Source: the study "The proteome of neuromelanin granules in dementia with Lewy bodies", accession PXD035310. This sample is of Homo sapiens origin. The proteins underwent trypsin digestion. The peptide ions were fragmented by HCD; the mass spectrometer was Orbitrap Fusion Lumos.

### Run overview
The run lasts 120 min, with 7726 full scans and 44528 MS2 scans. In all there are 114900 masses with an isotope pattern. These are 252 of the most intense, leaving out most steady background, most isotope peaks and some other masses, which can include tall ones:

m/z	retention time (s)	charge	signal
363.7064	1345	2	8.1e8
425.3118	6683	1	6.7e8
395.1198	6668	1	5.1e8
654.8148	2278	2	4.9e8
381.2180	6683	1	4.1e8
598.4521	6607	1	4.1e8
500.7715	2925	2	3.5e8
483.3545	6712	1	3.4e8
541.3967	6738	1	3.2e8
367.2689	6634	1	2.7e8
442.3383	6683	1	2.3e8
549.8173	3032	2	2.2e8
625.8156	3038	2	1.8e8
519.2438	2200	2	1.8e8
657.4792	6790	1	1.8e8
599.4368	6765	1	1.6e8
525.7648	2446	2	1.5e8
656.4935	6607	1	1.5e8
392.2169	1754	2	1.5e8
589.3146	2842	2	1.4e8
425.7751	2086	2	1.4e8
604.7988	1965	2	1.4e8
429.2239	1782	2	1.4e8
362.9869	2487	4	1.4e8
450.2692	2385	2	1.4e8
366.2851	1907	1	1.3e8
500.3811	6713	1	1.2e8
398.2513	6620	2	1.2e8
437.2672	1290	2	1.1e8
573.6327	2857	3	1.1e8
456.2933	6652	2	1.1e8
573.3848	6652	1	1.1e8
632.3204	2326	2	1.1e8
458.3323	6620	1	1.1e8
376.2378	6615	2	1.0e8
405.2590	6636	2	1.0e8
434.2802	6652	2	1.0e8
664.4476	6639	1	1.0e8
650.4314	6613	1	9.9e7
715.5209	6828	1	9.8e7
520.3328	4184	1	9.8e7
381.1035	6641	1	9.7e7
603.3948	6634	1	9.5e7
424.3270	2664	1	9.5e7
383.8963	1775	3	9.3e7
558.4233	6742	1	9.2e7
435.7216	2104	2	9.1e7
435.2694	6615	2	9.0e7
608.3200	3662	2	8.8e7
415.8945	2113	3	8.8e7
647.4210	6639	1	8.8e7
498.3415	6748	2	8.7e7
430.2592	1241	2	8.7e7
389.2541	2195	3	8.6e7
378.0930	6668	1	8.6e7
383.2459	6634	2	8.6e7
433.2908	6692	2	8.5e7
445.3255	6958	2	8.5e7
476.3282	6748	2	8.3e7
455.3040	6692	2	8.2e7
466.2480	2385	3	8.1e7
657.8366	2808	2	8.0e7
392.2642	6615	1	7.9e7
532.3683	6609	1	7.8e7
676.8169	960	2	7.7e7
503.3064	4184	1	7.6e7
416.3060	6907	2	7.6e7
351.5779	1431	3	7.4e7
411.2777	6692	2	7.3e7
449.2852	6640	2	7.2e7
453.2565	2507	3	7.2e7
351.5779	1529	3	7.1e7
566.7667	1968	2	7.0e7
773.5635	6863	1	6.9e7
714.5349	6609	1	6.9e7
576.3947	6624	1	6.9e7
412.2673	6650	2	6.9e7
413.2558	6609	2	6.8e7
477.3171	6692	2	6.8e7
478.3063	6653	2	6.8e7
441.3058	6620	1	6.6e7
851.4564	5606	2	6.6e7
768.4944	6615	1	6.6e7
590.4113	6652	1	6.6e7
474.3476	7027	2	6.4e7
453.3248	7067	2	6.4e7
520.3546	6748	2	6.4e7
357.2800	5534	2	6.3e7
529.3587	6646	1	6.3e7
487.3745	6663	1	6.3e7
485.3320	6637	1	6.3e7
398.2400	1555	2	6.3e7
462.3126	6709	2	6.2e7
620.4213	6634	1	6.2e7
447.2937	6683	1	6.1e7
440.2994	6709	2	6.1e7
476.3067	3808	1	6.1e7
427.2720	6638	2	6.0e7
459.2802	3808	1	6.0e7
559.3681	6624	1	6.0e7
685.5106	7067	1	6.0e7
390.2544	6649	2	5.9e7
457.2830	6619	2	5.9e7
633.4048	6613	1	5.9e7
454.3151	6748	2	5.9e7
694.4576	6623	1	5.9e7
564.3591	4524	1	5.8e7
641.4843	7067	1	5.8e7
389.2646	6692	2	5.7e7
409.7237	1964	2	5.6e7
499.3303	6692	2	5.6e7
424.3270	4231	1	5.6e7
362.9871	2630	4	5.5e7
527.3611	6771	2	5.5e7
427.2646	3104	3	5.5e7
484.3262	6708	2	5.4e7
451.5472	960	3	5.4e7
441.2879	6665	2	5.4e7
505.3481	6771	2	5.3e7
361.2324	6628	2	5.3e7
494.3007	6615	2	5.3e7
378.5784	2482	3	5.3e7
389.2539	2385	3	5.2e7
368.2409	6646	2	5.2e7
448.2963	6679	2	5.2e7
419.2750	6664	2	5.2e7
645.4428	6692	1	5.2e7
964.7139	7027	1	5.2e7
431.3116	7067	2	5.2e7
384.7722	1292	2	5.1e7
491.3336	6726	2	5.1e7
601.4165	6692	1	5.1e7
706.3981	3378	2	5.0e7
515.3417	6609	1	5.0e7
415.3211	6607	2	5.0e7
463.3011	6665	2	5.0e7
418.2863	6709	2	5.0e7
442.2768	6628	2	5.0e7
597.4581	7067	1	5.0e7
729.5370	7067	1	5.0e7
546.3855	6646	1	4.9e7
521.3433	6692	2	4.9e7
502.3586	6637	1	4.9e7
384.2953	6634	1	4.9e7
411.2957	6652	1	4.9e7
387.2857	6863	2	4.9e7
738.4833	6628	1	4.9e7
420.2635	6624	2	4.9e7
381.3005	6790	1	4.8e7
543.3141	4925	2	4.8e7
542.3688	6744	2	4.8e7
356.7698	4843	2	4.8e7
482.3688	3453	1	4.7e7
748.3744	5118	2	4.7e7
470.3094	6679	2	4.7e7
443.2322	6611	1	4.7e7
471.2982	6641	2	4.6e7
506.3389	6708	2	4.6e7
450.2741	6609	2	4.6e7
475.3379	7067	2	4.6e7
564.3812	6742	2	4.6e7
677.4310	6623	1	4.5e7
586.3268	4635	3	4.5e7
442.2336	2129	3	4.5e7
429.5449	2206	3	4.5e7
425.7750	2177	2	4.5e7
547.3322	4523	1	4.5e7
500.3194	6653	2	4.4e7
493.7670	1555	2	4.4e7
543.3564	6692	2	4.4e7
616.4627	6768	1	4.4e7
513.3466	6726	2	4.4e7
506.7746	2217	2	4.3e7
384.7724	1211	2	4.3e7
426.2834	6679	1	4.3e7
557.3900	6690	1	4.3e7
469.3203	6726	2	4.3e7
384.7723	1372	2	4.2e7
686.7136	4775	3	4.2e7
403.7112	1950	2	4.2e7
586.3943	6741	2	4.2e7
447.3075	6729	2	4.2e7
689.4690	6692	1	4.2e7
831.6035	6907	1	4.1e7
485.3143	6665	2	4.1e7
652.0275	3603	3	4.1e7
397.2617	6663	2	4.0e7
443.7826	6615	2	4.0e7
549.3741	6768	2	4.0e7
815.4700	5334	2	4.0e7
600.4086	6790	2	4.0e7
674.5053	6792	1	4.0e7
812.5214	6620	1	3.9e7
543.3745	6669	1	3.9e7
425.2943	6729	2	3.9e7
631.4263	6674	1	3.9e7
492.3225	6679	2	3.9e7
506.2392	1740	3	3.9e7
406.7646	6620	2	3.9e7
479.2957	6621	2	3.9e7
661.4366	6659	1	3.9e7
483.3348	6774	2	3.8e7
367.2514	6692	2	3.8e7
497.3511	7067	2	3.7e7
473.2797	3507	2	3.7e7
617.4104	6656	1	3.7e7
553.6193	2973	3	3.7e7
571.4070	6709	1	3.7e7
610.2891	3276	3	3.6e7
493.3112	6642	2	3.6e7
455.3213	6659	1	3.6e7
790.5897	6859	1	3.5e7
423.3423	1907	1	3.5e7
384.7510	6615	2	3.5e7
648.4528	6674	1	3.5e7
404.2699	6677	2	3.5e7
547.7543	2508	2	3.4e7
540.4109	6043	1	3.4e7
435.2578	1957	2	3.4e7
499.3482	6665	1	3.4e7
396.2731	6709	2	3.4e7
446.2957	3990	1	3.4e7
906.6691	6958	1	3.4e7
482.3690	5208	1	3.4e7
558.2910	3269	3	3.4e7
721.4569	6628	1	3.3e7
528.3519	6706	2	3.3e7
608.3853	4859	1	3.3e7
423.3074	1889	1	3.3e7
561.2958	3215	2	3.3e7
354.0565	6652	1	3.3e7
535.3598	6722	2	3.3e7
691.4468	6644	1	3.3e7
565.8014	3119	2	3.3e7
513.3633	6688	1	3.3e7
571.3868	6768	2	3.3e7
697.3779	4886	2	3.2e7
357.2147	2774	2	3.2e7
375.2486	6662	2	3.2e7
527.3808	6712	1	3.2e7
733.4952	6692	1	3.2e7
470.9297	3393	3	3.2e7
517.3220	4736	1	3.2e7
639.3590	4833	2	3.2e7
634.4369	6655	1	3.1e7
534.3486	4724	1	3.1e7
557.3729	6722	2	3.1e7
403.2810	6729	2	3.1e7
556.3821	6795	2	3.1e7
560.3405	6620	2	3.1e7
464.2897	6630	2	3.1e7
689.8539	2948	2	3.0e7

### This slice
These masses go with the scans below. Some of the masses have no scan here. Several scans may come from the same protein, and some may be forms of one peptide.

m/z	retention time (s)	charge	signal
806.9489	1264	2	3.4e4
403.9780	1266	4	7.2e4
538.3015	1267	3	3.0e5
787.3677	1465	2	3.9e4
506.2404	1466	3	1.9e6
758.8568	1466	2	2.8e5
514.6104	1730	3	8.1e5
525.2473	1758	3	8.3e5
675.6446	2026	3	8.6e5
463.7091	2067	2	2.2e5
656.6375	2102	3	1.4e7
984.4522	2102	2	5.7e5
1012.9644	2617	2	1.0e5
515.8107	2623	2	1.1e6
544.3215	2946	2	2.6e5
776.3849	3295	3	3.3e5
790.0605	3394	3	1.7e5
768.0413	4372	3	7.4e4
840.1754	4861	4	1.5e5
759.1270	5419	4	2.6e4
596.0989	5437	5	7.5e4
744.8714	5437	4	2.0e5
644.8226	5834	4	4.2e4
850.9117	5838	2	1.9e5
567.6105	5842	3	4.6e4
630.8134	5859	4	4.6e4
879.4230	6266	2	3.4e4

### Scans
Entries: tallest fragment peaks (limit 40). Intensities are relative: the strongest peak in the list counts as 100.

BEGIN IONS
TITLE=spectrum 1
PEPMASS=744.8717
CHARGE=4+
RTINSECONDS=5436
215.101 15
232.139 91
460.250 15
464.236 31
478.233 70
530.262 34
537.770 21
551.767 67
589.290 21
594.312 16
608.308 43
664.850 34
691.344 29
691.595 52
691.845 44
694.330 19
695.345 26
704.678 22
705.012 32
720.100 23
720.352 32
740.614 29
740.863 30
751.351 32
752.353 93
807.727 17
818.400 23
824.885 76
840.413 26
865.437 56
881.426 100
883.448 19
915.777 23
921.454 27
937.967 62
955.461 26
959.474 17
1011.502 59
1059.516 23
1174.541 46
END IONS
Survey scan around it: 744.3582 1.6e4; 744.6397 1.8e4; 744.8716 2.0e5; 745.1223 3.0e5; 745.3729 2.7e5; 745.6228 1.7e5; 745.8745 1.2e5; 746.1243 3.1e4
Best candidate: VDDKVNFHFILFNNVDGHLYELDGR
Match probability: 99%
Source protein: Ubiquitin carboxyl-terminal hydrolase isozyme L1 (UCHL1, P09936)
Fragment ions:
mz,ion
232.139,y2
460.250,y4
589.290,y5
752.353,y6
865.437,y7
1059.516,y9
530.262,y9++
1174.541,y10
694.330,y12++
751.351,y13++
824.885,y14++
881.426,y15++
937.967,y16++
1011.502,y17++
720.352,y18+++
840.413,y21+++
921.454,y23+++
691.344,y23++++
720.100,y24++++
215.101,b2
818.400,b7
955.461,b8
478.233,b8++
551.767,b9++
608.308,b10++
664.850,b11++
959.474,b16++
704.678,b18+++
915.777,b23+++
740.614,precursor-NH3++++
691.595,y23++++ iso1
691.845,y23++++ iso2
705.012,b18+++ iso1
740.863,precursor-NH3++++ iso1

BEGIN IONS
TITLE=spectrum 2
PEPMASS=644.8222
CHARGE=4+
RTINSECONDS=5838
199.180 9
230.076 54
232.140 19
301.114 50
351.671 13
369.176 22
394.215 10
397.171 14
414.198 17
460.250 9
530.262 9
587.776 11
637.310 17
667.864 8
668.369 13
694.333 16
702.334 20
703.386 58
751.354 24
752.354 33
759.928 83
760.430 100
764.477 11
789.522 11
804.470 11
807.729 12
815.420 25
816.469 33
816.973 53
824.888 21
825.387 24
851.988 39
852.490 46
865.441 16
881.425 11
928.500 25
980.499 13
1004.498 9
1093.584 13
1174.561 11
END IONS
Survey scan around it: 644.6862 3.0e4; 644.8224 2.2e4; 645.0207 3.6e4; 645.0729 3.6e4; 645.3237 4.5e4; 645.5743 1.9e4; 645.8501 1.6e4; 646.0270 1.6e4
Best candidate: VNFH[Carbamidomethyl]FILFNNVDGHLYELDGR
Match probability: 45%
Lower-ranked matches: [Carbamidomethyl]-VNFHFILFNNVDGHLYELDGR (confidence 25%); another sequence or form (confidence 30%)
Source protein: Ubiquitin carboxyl-terminal hydrolase isozyme L1 (UCHL1, P09936), if the peptide is right
Fragment ions under the best match:
mz,ion
232.140,y2
460.250,y4
752.354,y6
865.441,y7
530.262,y9++
587.776,y10++
637.310,y11++
694.333,y12++
751.354,y13++
824.888,y14++
881.425,y15++
702.334,b5
351.671,b5++
815.420,b6
928.500,b7
825.387,y14++ iso1

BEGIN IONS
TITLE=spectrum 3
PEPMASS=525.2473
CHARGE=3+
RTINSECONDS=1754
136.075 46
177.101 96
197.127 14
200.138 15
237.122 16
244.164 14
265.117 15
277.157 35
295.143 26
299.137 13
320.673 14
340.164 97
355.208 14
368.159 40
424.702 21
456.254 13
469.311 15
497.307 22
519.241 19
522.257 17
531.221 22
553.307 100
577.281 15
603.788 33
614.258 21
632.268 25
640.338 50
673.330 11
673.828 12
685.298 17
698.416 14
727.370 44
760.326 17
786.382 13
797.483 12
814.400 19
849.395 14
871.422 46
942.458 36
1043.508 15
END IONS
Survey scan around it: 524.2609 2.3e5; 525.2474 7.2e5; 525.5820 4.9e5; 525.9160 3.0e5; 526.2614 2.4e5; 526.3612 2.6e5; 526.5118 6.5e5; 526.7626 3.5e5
Best candidate: [Carbamidomethyl]-FYYTAGSSSPTHAK
Match probability: 75%
Lower-ranked matches: another sequence or form (confidence 25%)
Source protein: Claudin-11 (CLDN11, O75508), if the peptide is right
Fragment ions:
mz,ion
355.208,y3
456.254,y4
553.307,y5
277.157,y5++
640.338,y6
320.673,y6++
727.370,y7
814.400,y8
871.422,y9
942.458,y10
1043.508,y11
522.257,y11++
603.788,y12++
368.159,b2
531.221,b3
632.268,b4
760.326,b6
200.138,y2-H2O
614.258,b4-H2O
685.298,b5-H2O
177.101,a1
340.164,a2
519.241,precursor-H2O+++
237.122,YT-CO internal
265.117,YT internal
136.075,Imm-Y

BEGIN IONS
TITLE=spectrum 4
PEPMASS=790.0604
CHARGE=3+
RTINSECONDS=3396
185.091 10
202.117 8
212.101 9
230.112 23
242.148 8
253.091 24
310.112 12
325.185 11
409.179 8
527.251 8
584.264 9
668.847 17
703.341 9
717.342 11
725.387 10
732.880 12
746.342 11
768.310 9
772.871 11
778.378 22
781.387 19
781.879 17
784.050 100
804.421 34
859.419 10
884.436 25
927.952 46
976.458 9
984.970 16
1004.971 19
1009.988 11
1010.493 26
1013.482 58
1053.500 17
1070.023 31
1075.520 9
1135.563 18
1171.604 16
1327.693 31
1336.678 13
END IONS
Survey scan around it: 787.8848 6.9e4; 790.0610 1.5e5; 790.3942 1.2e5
Best candidate: QTIGNSC[Carbamidomethyl]GTIGLIH[Carbamidomethyl]AVANNQDK
Match probability: 35%
Lower-ranked matches: another sequence or form (confidence 65%)
Source protein: Ubiquitin carboxyl-terminal hydrolase isozyme L1 (UCHL1, P09936), if the peptide is right
Fragment ions:
mz,ion
859.419,y8
1053.500,y9
527.251,y9++
1336.678,y12
668.847,y12++
725.387,y13++
804.421,y15++
884.436,y16++
927.952,y17++
984.970,y18++
1013.482,y19++
1070.023,y20++
230.112,b2
976.458,y18-NH3++
1004.971,y19-NH3++
212.101,b2-H2O
325.185,b3-H2O
584.264,b6-NH3
781.879,b15-H2O++
202.117,a2
784.050,precursor-H2O+++
242.148,AVA internal

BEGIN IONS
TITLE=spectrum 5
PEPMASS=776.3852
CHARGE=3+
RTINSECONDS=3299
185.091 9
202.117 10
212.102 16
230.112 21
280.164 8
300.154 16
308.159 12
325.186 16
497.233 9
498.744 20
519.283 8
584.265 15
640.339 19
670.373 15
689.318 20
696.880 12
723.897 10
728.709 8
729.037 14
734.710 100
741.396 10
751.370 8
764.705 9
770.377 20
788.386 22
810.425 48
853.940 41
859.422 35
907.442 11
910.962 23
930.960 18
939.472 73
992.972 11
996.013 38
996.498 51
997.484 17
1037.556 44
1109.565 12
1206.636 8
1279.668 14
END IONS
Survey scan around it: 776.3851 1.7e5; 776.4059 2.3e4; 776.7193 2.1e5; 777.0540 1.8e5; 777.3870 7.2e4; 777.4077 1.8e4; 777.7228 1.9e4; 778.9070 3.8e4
Best candidate: unassigned

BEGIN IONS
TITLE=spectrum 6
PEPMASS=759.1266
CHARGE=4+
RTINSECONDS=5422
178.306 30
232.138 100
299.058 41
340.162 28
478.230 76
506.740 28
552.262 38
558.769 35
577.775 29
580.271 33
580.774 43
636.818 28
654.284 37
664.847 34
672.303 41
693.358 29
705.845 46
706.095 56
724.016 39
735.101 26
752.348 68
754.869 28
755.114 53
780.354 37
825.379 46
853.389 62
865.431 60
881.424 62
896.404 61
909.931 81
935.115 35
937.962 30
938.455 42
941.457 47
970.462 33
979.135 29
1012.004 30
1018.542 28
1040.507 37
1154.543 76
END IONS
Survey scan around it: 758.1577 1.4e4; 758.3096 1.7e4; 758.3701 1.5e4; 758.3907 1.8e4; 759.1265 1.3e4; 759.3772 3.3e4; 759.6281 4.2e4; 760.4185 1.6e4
Best candidate: [Carbamidomethyl]-VDDKVNFHFILFNNVDGHLYELDGR
Match probability: 15%
Lower-ranked matches: VDDKVNFH[Carbamidomethyl]FILFNNVDGHLYELDGR (confidence 10%); another sequence or form (confidence 75%)
Source protein: Ubiquitin carboxyl-terminal hydrolase isozyme L1 (UCHL1, P09936), if the peptide is right
Fragment ions under the best match:
mz,ion
232.138,y2
752.348,y6
865.431,y7
881.424,y15++
937.962,y16++
506.740,b8++
580.271,b9++
636.818,b10++
693.358,b11++
754.869,precursor-NH3++++
580.774,b9++ iso1
755.114,precursor-NH3++++ iso1

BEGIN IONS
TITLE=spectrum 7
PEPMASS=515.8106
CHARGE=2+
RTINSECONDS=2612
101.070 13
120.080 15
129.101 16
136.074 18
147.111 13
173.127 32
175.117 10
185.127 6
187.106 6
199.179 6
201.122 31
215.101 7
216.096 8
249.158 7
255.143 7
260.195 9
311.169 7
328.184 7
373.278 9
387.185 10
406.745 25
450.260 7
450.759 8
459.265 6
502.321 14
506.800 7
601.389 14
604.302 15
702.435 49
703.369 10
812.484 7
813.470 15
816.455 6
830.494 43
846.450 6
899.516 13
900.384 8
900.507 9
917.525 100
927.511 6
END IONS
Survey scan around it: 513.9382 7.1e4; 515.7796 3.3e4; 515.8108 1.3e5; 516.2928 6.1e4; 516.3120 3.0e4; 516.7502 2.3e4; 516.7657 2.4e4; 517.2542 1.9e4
Best candidate: ISQTVEILK
Match probability: 99%
Source protein: Septin-5 (SEPTIN5, Q99719)
Fragment ions:
mz,ion
147.111,y1
260.195,y2
373.278,y3
502.321,y4
601.389,y5
702.435,y6
830.494,y7
917.525,y8
459.265,y8++
201.122,b2
129.101,y1-H2O
812.484,y7-H2O
813.470,y7-NH3
406.745,y7-H2O++
899.516,y8-H2O
450.260,y8-H2O++
311.169,b3-H2O
173.127,a2
506.800,precursor-H2O++
216.096,SQ internal
101.070,Imm-Q
Further peaks fit a co-eluting peptide: DVLVGADSVR [z=2] - y1 175.117, b2 215.101, b3 328.184, y6 604.302, y7 703.369, y8 816.455

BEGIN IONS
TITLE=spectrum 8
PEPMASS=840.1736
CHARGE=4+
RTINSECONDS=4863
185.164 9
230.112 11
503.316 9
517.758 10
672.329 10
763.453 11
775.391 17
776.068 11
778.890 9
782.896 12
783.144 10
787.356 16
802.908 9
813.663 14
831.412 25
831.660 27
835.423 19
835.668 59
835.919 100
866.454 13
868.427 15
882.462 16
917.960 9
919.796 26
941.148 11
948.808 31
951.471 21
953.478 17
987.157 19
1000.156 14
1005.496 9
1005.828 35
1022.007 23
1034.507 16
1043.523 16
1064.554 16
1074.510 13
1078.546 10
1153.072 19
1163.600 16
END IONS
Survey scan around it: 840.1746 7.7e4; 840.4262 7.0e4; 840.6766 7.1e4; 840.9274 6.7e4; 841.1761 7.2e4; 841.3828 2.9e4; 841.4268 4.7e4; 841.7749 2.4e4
Best candidate: QTIGNSC[Carbamidomethyl]GTIGLIHAVAN[Deamidated]NQDKLGFEDGSVLK
Match probability: 75%
Lower-ranked matches: QTIGNSC[Carbamidomethyl]GTIGLIHAVANN[Deamidated]QDKLGFEDGSVLK (confidence 10%); another sequence or form (confidence 15%)
Source protein: Ubiquitin carboxyl-terminal hydrolase isozyme L1 (UCHL1, P09936)
Fragment ions under the best match:
mz,ion
503.316,y5
951.471,y9
1064.554,y10
775.391,y14++
868.427,y16++
917.960,y17++
953.478,y18++
1022.007,y19++
1078.546,y20++
1163.600,y22++
776.068,y22+++
866.454,y25+++
919.796,y26+++
948.808,y27+++
1005.828,y29+++
1043.523,y30+++
782.896,y30++++
230.112,b2
802.908,b16-H2O++
1074.510,b21-H2O++
835.668,precursor-H2O++++
835.919,precursor-NH3++++
783.144,y30++++ iso1

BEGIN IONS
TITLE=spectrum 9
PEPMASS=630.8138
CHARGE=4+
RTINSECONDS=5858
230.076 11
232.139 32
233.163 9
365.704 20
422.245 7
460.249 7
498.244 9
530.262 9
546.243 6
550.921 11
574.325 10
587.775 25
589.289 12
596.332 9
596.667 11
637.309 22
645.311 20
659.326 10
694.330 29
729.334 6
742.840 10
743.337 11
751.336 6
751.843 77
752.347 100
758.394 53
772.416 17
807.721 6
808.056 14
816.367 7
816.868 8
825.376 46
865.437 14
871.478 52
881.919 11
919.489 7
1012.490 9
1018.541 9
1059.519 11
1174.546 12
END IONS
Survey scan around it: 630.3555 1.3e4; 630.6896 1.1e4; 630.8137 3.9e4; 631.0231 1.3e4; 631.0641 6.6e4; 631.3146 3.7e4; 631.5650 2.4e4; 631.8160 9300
Compared with scan 1, this peptide measures about 456.23 Da lighter. Shared peaks include that scan's y4, y5, y6, y7, y9, y9++, y10 and y12++.
Best candidate: VNFHFILFN[Deamidated]NVDGHLYELDGR
Match probability: 90%
Lower-ranked matches: VNFHFILFNN[Deamidated]VDGHLYELDGR (confidence 5%)
Source protein: Ubiquitin carboxyl-terminal hydrolase isozyme L1 (UCHL1, P09936)
Fragment ions under the best match:
mz,ion
232.139,y2
460.249,y4
589.289,y5
752.347,y6
865.437,y7
1059.519,y9
530.262,y9++
1174.546,y10
587.775,y10++
637.309,y11++
694.330,y12++
751.843,y13++
825.376,y14++
881.919,y15++
807.721,y20+++
498.244,b4
645.311,b5
758.394,b6
871.478,b7
1018.541,b8
742.840,y13-H2O++
816.367,y14-H2O++
816.868,y14-NH3++
230.076,N[Deamidated]N internal
546.243,NFHF internal
743.337,y13-H2O++ iso1
808.056,y20+++ iso1

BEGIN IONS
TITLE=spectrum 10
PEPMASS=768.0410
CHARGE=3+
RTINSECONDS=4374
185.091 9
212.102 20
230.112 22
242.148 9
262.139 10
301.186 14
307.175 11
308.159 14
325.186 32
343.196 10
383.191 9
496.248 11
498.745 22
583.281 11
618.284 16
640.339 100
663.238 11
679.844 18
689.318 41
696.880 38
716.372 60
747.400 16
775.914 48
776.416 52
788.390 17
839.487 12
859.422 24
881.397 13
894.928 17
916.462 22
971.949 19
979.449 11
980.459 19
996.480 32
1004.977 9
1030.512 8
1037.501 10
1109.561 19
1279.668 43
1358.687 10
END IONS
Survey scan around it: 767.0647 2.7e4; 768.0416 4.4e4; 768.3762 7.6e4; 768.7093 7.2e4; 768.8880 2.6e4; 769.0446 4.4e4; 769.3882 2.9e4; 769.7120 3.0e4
Best candidate: QTIGNSC[Trioxidation]GTIGLIHAVANNQDK
Match probability: 90%
Source protein: Ubiquitin carboxyl-terminal hydrolase isozyme L1 (UCHL1, P09936)
Fragment ions:
mz,ion
262.139,y2
618.284,y5
689.318,y6
788.390,y7
859.422,y8
996.480,y9
498.745,y9++
1109.561,y10
1279.668,y12
640.339,y12++
696.880,y13++
747.400,y14++
775.914,y15++
894.928,y17++
980.459,y19++
230.112,b2
343.196,b3
979.449,y9-NH3
971.949,y19-NH3++
212.102,b2-H2O
325.186,b3-H2O
383.191,b4-NH3
496.248,b5-H2O
583.281,b6-H2O
242.148,AVA internal
776.416,y15++ iso1

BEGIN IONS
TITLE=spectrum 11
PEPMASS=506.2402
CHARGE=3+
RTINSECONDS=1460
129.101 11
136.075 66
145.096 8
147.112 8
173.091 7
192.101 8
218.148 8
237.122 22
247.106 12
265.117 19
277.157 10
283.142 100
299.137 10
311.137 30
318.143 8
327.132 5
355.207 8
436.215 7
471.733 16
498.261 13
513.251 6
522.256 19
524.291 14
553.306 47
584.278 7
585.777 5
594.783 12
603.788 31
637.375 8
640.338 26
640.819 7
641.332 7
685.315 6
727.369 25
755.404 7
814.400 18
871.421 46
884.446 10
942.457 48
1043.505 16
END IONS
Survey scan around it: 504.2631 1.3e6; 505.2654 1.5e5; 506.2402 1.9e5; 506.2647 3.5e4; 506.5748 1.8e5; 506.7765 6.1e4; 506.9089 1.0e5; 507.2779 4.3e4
Best candidate: FYYTAGSSSPTHAK
Match probability: 99%
Source protein: Claudin-11 (CLDN11, O75508)
Fragment ions:
mz,ion
147.112,y1
218.148,y2
355.207,y3
553.306,y5
277.157,y5++
640.338,y6
727.369,y7
814.400,y8
871.421,y9
436.215,y9++
942.457,y10
471.733,y10++
1043.505,y11
522.256,y11++
603.788,y12++
685.315,y13++
311.137,b2
129.101,y1-H2O
513.251,y11-H2O++
594.783,y12-H2O++
283.142,a2
145.096,TA-CO internal
173.091,TA internal
237.122,YT-CO internal
247.106,YT-H2O internal
265.117,YT internal
299.137,YY-CO internal
327.132,YY internal
136.075,Imm-Y

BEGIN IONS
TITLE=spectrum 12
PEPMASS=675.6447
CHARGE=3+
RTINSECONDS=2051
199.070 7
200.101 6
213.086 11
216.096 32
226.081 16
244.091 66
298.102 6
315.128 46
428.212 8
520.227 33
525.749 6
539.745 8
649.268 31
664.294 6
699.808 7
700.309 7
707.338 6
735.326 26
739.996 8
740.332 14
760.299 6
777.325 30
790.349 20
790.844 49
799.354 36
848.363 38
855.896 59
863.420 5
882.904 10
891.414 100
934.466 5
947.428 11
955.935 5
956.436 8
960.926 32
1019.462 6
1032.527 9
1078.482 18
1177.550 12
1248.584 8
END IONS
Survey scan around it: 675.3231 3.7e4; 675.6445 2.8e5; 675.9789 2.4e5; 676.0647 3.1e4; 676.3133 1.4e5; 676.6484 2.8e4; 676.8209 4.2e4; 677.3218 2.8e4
Best candidate: NEAIQAAH[Carbamidomethyl]DAVAQEGQC[Carbamidomethyl]R
Match probability: 60%
Lower-ranked matches: NEAIQAAHD[Carbamidomethyl]AVAQEGQC[Carbamidomethyl]R (confidence 15%); another sequence or form (confidence 25%)
Source protein: Ubiquitin carboxyl-terminal hydrolase isozyme L1 (UCHL1, P09936), if the peptide is right
Fragment ions under the best match:
mz,ion
520.227,y4
649.268,y5
777.325,y6
848.363,y7
947.428,y8
664.294,y11++
699.808,y12++
735.326,y13++
799.354,y14++
855.896,y15++
891.414,y16++
955.935,y17++
244.091,b2
315.128,b3
428.212,b4
1078.482,b10
539.745,b10++
1177.550,b11
1248.584,b12
760.299,y6-NH3
790.349,y14-H2O++
790.844,y14-NH3++
882.904,y16-NH3++
226.081,b2-H2O
298.102,b3-NH3
216.096,a2
200.101,QA internal
700.309,y12++ iso1
956.436,y17++ iso1

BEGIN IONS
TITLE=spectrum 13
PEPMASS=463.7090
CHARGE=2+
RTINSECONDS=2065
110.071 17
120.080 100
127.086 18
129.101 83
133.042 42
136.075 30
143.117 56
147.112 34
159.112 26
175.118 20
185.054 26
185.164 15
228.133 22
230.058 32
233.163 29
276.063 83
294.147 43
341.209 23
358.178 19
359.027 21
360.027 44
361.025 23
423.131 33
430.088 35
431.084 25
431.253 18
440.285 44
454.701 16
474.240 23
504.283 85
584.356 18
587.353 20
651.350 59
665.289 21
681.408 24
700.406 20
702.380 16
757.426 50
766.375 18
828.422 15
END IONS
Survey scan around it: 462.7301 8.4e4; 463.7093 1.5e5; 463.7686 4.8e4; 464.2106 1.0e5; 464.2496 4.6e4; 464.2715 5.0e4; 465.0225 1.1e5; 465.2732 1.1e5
Best candidate: C[Carbamidomethyl]DFPIM[Oxidation]K
Match probability: 99%
Source protein: Lactoylglutathione lyase (GLO1, Q04760)
Fragment ions:
mz,ion
147.112,y1
294.147,y2
504.283,y4
651.350,y5
766.375,y6
276.063,b2
423.131,b3
129.101,y1-H2O
440.285,y4-CH4SO
587.353,y5-CH4SO
702.380,y6-CH4SO
133.042,a1
454.701,precursor-H2O++
358.178,PIM[Oxidation] internal
120.080,Imm-F

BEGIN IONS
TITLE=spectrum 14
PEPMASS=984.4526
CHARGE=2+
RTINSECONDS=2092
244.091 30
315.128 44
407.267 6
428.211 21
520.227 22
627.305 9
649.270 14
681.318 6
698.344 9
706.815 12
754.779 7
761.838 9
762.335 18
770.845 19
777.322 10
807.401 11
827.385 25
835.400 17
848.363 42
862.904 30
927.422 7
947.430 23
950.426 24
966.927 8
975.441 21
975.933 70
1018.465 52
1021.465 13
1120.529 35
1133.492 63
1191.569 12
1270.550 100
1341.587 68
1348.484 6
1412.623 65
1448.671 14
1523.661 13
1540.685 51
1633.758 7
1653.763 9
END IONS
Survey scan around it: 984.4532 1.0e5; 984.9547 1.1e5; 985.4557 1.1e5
Best candidate: NEAIQAAHDAVAQEGQC[Carbamidomethyl]R
Match probability: 99%
Source protein: Ubiquitin carboxyl-terminal hydrolase isozyme L1 (UCHL1, P09936)
Fragment ions:
mz,ion
520.227,y4
649.270,y5
777.322,y6
848.363,y7
947.430,y8
1018.465,y9
1133.492,y10
1270.550,y11
1341.587,y12
1412.623,y13
706.815,y13++
1540.685,y14
770.845,y14++
1653.763,y15
827.385,y15++
862.904,y16++
927.422,y17++
244.091,b2
315.128,b3
428.211,b4
627.305,b6
698.344,b7
835.400,b8
950.426,b9
1021.465,b10
1120.529,b11
1191.569,b12
1448.671,b14
1633.758,b16
1523.661,y14-NH3
761.838,y14-H2O++
762.335,y14-NH3++
681.318,b7-NH3
807.401,a8
975.441,precursor-H2O++
975.933,precursor-NH3++

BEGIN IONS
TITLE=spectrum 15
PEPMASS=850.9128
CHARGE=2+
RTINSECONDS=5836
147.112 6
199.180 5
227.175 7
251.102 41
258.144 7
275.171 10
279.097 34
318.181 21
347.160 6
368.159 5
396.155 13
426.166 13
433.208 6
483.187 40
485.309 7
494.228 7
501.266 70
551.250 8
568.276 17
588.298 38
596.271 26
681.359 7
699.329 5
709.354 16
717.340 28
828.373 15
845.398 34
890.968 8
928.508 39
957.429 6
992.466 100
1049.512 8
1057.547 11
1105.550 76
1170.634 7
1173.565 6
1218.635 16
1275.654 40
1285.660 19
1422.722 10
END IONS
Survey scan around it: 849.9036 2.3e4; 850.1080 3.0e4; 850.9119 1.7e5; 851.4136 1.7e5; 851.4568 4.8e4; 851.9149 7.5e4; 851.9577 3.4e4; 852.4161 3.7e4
Best candidate: DYFGLLFQESPEQK
Match probability: 99%
Source protein: Band 4.1-like protein 2 (EPB41L2, O43491)
Fragment ions:
mz,ion
147.112,y1
275.171,y2
501.266,y4
588.298,y5
717.340,y6
845.398,y7
992.466,y8
1105.550,y9
1218.635,y10
1275.654,y11
1422.722,y12
279.097,b2
426.166,b3
483.187,b4
596.271,b5
709.354,b6
258.144,y2-NH3
699.329,y6-H2O
828.373,y7-NH3
251.102,a2
568.276,a5
681.359,a6
199.180,LL-CO internal
227.175,LL internal
368.159,YFG internal
Further peaks fit a co-eluting peptide: AVFVDLEPTVIDEVR [z=2] - b3 318.181, y8 928.508, y9 1057.547, y10 1170.634, y11 1285.660

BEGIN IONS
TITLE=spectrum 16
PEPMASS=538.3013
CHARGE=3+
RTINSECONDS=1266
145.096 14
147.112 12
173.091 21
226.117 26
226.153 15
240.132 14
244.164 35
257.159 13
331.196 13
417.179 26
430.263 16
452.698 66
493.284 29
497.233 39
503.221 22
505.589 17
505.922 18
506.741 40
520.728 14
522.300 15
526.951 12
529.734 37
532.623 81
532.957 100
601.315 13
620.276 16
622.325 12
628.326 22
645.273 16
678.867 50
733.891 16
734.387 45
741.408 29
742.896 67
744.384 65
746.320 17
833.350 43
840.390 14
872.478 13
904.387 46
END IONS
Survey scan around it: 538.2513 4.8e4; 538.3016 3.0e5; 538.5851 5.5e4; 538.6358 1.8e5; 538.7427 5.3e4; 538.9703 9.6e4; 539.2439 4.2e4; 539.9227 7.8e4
Best candidate: KQIEELKGQEVSPK
Match probability: 99%
Source protein: Ubiquitin carboxyl-terminal hydrolase isozyme L1 (UCHL1, P09936)
Fragment ions:
mz,ion
147.112,y1
244.164,y2
331.196,y3
430.263,y4
744.384,y7
872.478,y8
493.284,y9++
622.325,y11++
678.867,y12++
742.896,y13++
257.159,b2
628.326,b5
741.408,b6
733.891,b13++
226.153,y2-H2O
734.387,y13-NH3++
240.132,b2-NH3
532.623,precursor-NH3+++
532.957,precursor-NH3+++ iso1

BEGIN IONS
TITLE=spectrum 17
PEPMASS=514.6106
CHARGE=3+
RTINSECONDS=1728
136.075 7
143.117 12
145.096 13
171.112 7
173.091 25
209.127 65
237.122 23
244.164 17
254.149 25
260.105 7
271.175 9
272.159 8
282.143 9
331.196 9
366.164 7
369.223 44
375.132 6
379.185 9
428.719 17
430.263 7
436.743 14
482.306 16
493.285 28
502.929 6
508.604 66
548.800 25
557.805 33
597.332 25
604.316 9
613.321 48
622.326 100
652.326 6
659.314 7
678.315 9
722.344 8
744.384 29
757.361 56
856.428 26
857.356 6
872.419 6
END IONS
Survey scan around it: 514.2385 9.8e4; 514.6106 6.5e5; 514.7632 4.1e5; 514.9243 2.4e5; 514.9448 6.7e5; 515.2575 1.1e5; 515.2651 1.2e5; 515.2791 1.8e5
Compared with scan 16, this peptide measures about 71.07 Da lighter. Recurring here: that scan's y2, y3, y4, y7, y9++ and y11++.
Best candidate: [Carbamidomethyl]-QIEELKGQEVSPK
Match probability: 70%
Lower-ranked matches: another sequence or form (confidence 30%)
Source protein: Ubiquitin carboxyl-terminal hydrolase isozyme L1 (UCHL1, P09936), if the peptide is right
Fragment ions:
mz,ion
244.164,y2
331.196,y3
430.263,y4
744.384,y7
436.743,y8++
493.285,y9++
557.805,y10++
622.326,y11++
548.800,y10-H2O++
613.321,y11-H2O++
282.143,b2-NH3
652.326,b5-H2O
271.175,a2
508.604,precursor-H2O+++

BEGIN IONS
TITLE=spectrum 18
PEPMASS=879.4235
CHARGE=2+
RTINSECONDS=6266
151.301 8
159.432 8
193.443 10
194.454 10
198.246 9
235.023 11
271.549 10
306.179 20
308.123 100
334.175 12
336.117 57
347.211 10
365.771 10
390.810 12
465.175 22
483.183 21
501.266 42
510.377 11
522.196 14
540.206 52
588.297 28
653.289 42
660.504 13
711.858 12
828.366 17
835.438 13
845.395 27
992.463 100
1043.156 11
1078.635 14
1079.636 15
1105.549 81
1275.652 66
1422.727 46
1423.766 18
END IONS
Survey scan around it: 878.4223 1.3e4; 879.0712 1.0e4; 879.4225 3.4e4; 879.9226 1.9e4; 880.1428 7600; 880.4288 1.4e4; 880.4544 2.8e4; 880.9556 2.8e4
Best candidate: [Carbamidomethyl]-DYFGLLFQESPEQK
Match probability: 50%
Lower-ranked matches: D[Carbamidomethyl]YFGLLFQESPEQK (confidence 20%); another sequence or form (confidence 30%)
Source protein: Band 4.1-like protein 2 (EPB41L2, O43491), if the peptide is right
Fragment ions under the best match:
mz,ion
501.266,y4
588.297,y5
845.395,y7
992.463,y8
1105.549,y9
1275.652,y11
1422.727,y12
711.858,y12++
336.117,b2
483.183,b3
540.206,b4
653.289,b5
828.366,y7-NH3
465.175,b3-H2O
522.196,b4-H2O
308.123,a2

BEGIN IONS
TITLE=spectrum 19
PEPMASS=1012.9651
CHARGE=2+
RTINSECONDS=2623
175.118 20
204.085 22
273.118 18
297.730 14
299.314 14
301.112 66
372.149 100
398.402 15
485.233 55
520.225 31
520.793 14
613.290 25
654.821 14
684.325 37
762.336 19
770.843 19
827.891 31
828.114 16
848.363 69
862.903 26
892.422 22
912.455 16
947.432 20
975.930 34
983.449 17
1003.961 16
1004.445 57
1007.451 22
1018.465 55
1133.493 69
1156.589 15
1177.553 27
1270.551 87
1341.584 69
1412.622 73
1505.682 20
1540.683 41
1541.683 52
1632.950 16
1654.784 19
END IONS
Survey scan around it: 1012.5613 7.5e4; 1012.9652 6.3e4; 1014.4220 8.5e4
Compared with scan 14, this peptide measures about 57.03 Da heavier. Shared peaks include that scan's y9, y10, y11, y12, y13, y14, y14++ and y16++. Shifted by that mass: that scan's b2 to 301.112, b3 to 372.149, b4 to 485.233, b6 to 684.325, b8 to 892.422.
Best candidate: [Carbamidomethyl]-NEAIQAAHDAVAQEGQC[Carbamidomethyl]R
Match probability: 70%
Lower-ranked matches: another sequence or form (confidence 30%)
Source protein: Ubiquitin carboxyl-terminal hydrolase isozyme L1 (UCHL1, P09936), if the peptide is right
Fragment ions:
mz,ion
175.118,y1
520.225,y4
848.363,y7
947.432,y8
1018.465,y9
1133.493,y10
1270.551,y11
1341.584,y12
1412.622,y13
1540.683,y14
770.843,y14++
862.903,y16++
301.112,b2
372.149,b3
485.233,b4
613.290,b5
684.325,b6
892.422,b8
1007.451,b9
1177.553,b11
1505.682,b14
762.336,y14-NH3++
273.118,a2
1003.961,precursor-H2O++
1004.445,precursor-NH3++
1541.683,y14 iso1

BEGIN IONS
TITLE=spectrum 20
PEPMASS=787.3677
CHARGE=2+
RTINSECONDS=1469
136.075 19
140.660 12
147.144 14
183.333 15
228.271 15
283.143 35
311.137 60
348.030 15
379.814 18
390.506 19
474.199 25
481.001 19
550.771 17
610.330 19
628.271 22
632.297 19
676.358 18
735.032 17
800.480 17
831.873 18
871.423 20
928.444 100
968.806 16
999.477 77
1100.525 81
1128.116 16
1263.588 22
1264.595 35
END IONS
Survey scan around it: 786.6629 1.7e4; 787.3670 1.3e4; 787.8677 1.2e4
Best candidate: FYYTAGSSSPTH[Carbamidomethyl]AK
Match probability: 35%
Lower-ranked matches: another sequence or form (confidence 65%)
Source protein: Claudin-11 (CLDN11, O75508), if the peptide is right
Fragment ions:
mz,ion
610.330,y5
871.423,y8
928.444,y9
999.477,y10
1100.525,y11
550.771,y11++
1263.588,y12
632.297,y12++
311.137,b2
474.199,b3
628.271,b5-H2O
283.143,a2
136.075,Imm-Y

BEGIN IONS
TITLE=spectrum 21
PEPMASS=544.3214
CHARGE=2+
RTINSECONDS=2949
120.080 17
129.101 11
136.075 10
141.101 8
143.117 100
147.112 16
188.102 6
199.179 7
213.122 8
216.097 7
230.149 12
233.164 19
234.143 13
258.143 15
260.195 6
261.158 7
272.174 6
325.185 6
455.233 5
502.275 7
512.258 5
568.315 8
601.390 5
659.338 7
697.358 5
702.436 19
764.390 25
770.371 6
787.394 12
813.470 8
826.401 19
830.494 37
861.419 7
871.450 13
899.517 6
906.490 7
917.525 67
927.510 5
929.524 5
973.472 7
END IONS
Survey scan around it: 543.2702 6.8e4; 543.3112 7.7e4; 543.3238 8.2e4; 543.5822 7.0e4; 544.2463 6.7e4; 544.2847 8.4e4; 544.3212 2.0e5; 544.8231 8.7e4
Compared with scan 7, this peptide measures about 57.02 Da heavier. The peaks in common include scan 7's y1, y2, y5, y6, y7 and y8. Shifted by that mass: scan 7's b2 to 258.143.
Best candidate: [Carbamidomethyl]-ISQTVEILK
Match probability: 70%
Lower-ranked matches: another sequence or form (confidence 30%)
Source protein: Septin-5 (SEPTIN5, Q99719), if the peptide is right
Fragment ions:
mz,ion
147.112,y1
260.195,y2
601.390,y5
702.436,y6
830.494,y7
917.525,y8
258.143,b2
129.101,y1-H2O
813.470,y7-NH3
899.517,y8-H2O
143.117,a1
230.149,a2
188.102,SQ-CO internal
216.097,SQ internal

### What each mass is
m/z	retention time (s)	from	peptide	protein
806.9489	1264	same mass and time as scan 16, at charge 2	KQIEELKGQEVSPK	UCHL1
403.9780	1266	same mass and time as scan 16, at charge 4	KQIEELKGQEVSPK	UCHL1
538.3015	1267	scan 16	KQIEELKGQEVSPK	UCHL1
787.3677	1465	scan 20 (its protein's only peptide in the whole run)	FYYTAGSSSPTH[Carbamidomethyl]AK (only a guess)	CLDN11, if the peptide is right (rests on one peptide)
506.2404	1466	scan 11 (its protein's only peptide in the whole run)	FYYTAGSSSPTHAK	CLDN11 (rests on one peptide)
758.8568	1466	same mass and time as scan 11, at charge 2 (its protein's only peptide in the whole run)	FYYTAGSSSPTHAK	CLDN11 (rests on one peptide)
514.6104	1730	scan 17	[Carbamidomethyl]-QIEELKGQEVSPK (uncertain)	UCHL1, if the peptide is right
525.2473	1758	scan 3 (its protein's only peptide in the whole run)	[Carbamidomethyl]-FYYTAGSSSPTHAK (uncertain)	CLDN11, if the peptide is right (rests on one peptide)
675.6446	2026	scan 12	NEAIQAAH[Carbamidomethyl]DAVAQEGQC[Carbamidomethyl]R (uncertain)	UCHL1, if the peptide is right
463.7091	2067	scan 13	C[Carbamidomethyl]DFPIM[Oxidation]K	GLO1
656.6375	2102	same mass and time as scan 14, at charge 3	NEAIQAAHDAVAQEGQC[Carbamidomethyl]R	UCHL1
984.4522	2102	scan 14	NEAIQAAHDAVAQEGQC[Carbamidomethyl]R	UCHL1
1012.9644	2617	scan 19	[Carbamidomethyl]-NEAIQAAHDAVAQEGQC[Carbamidomethyl]R (uncertain)	UCHL1, if the peptide is right
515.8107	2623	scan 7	ISQTVEILK	SEPTIN5
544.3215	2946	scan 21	[Carbamidomethyl]-ISQTVEILK (uncertain)	SEPTIN5, if the peptide is right
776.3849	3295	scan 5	no label	-
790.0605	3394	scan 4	QTIGNSC[Carbamidomethyl]GTIGLIH[Carbamidomethyl]AVANNQDK (only a guess)	UCHL1, if the peptide is right
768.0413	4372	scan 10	QTIGNSC[Trioxidation]GTIGLIHAVANNQDK	UCHL1
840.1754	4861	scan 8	QTIGNSC[Carbamidomethyl]GTIGLIHAVAN[Deamidated]NQDKLGFEDGSVLK (site uncertain)	UCHL1
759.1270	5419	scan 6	[Carbamidomethyl]-VDDKVNFHFILFNNVDGHLYELDGR (only a guess)	UCHL1, if the peptide is right
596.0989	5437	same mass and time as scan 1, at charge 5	VDDKVNFHFILFNNVDGHLYELDGR	UCHL1
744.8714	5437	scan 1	VDDKVNFHFILFNNVDGHLYELDGR	UCHL1
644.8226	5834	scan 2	VNFH[Carbamidomethyl]FILFNNVDGHLYELDGR (only a guess)	UCHL1, if the peptide is right
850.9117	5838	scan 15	DYFGLLFQESPEQK	EPB41L2
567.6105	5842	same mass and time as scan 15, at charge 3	DYFGLLFQESPEQK	EPB41L2
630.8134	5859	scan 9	VNFHFILFN[Deamidated]NVDGHLYELDGR (site uncertain)	UCHL1
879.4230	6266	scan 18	[Carbamidomethyl]-DYFGLLFQESPEQK (only a guess)	EPB41L2, if the peptide is right

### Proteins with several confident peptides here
- Scans 1, 8, 9, 10, 14 and 16: 6 peptides of Ubiquitin carboxyl-terminal hydrolase isozyme L1 (UCHL1, P09936). These scans cover residues 65-78, 84-115 and 136-178 of its 223 residues. Scans 2, 4, 6, 12, 17 and 19 may belong here too.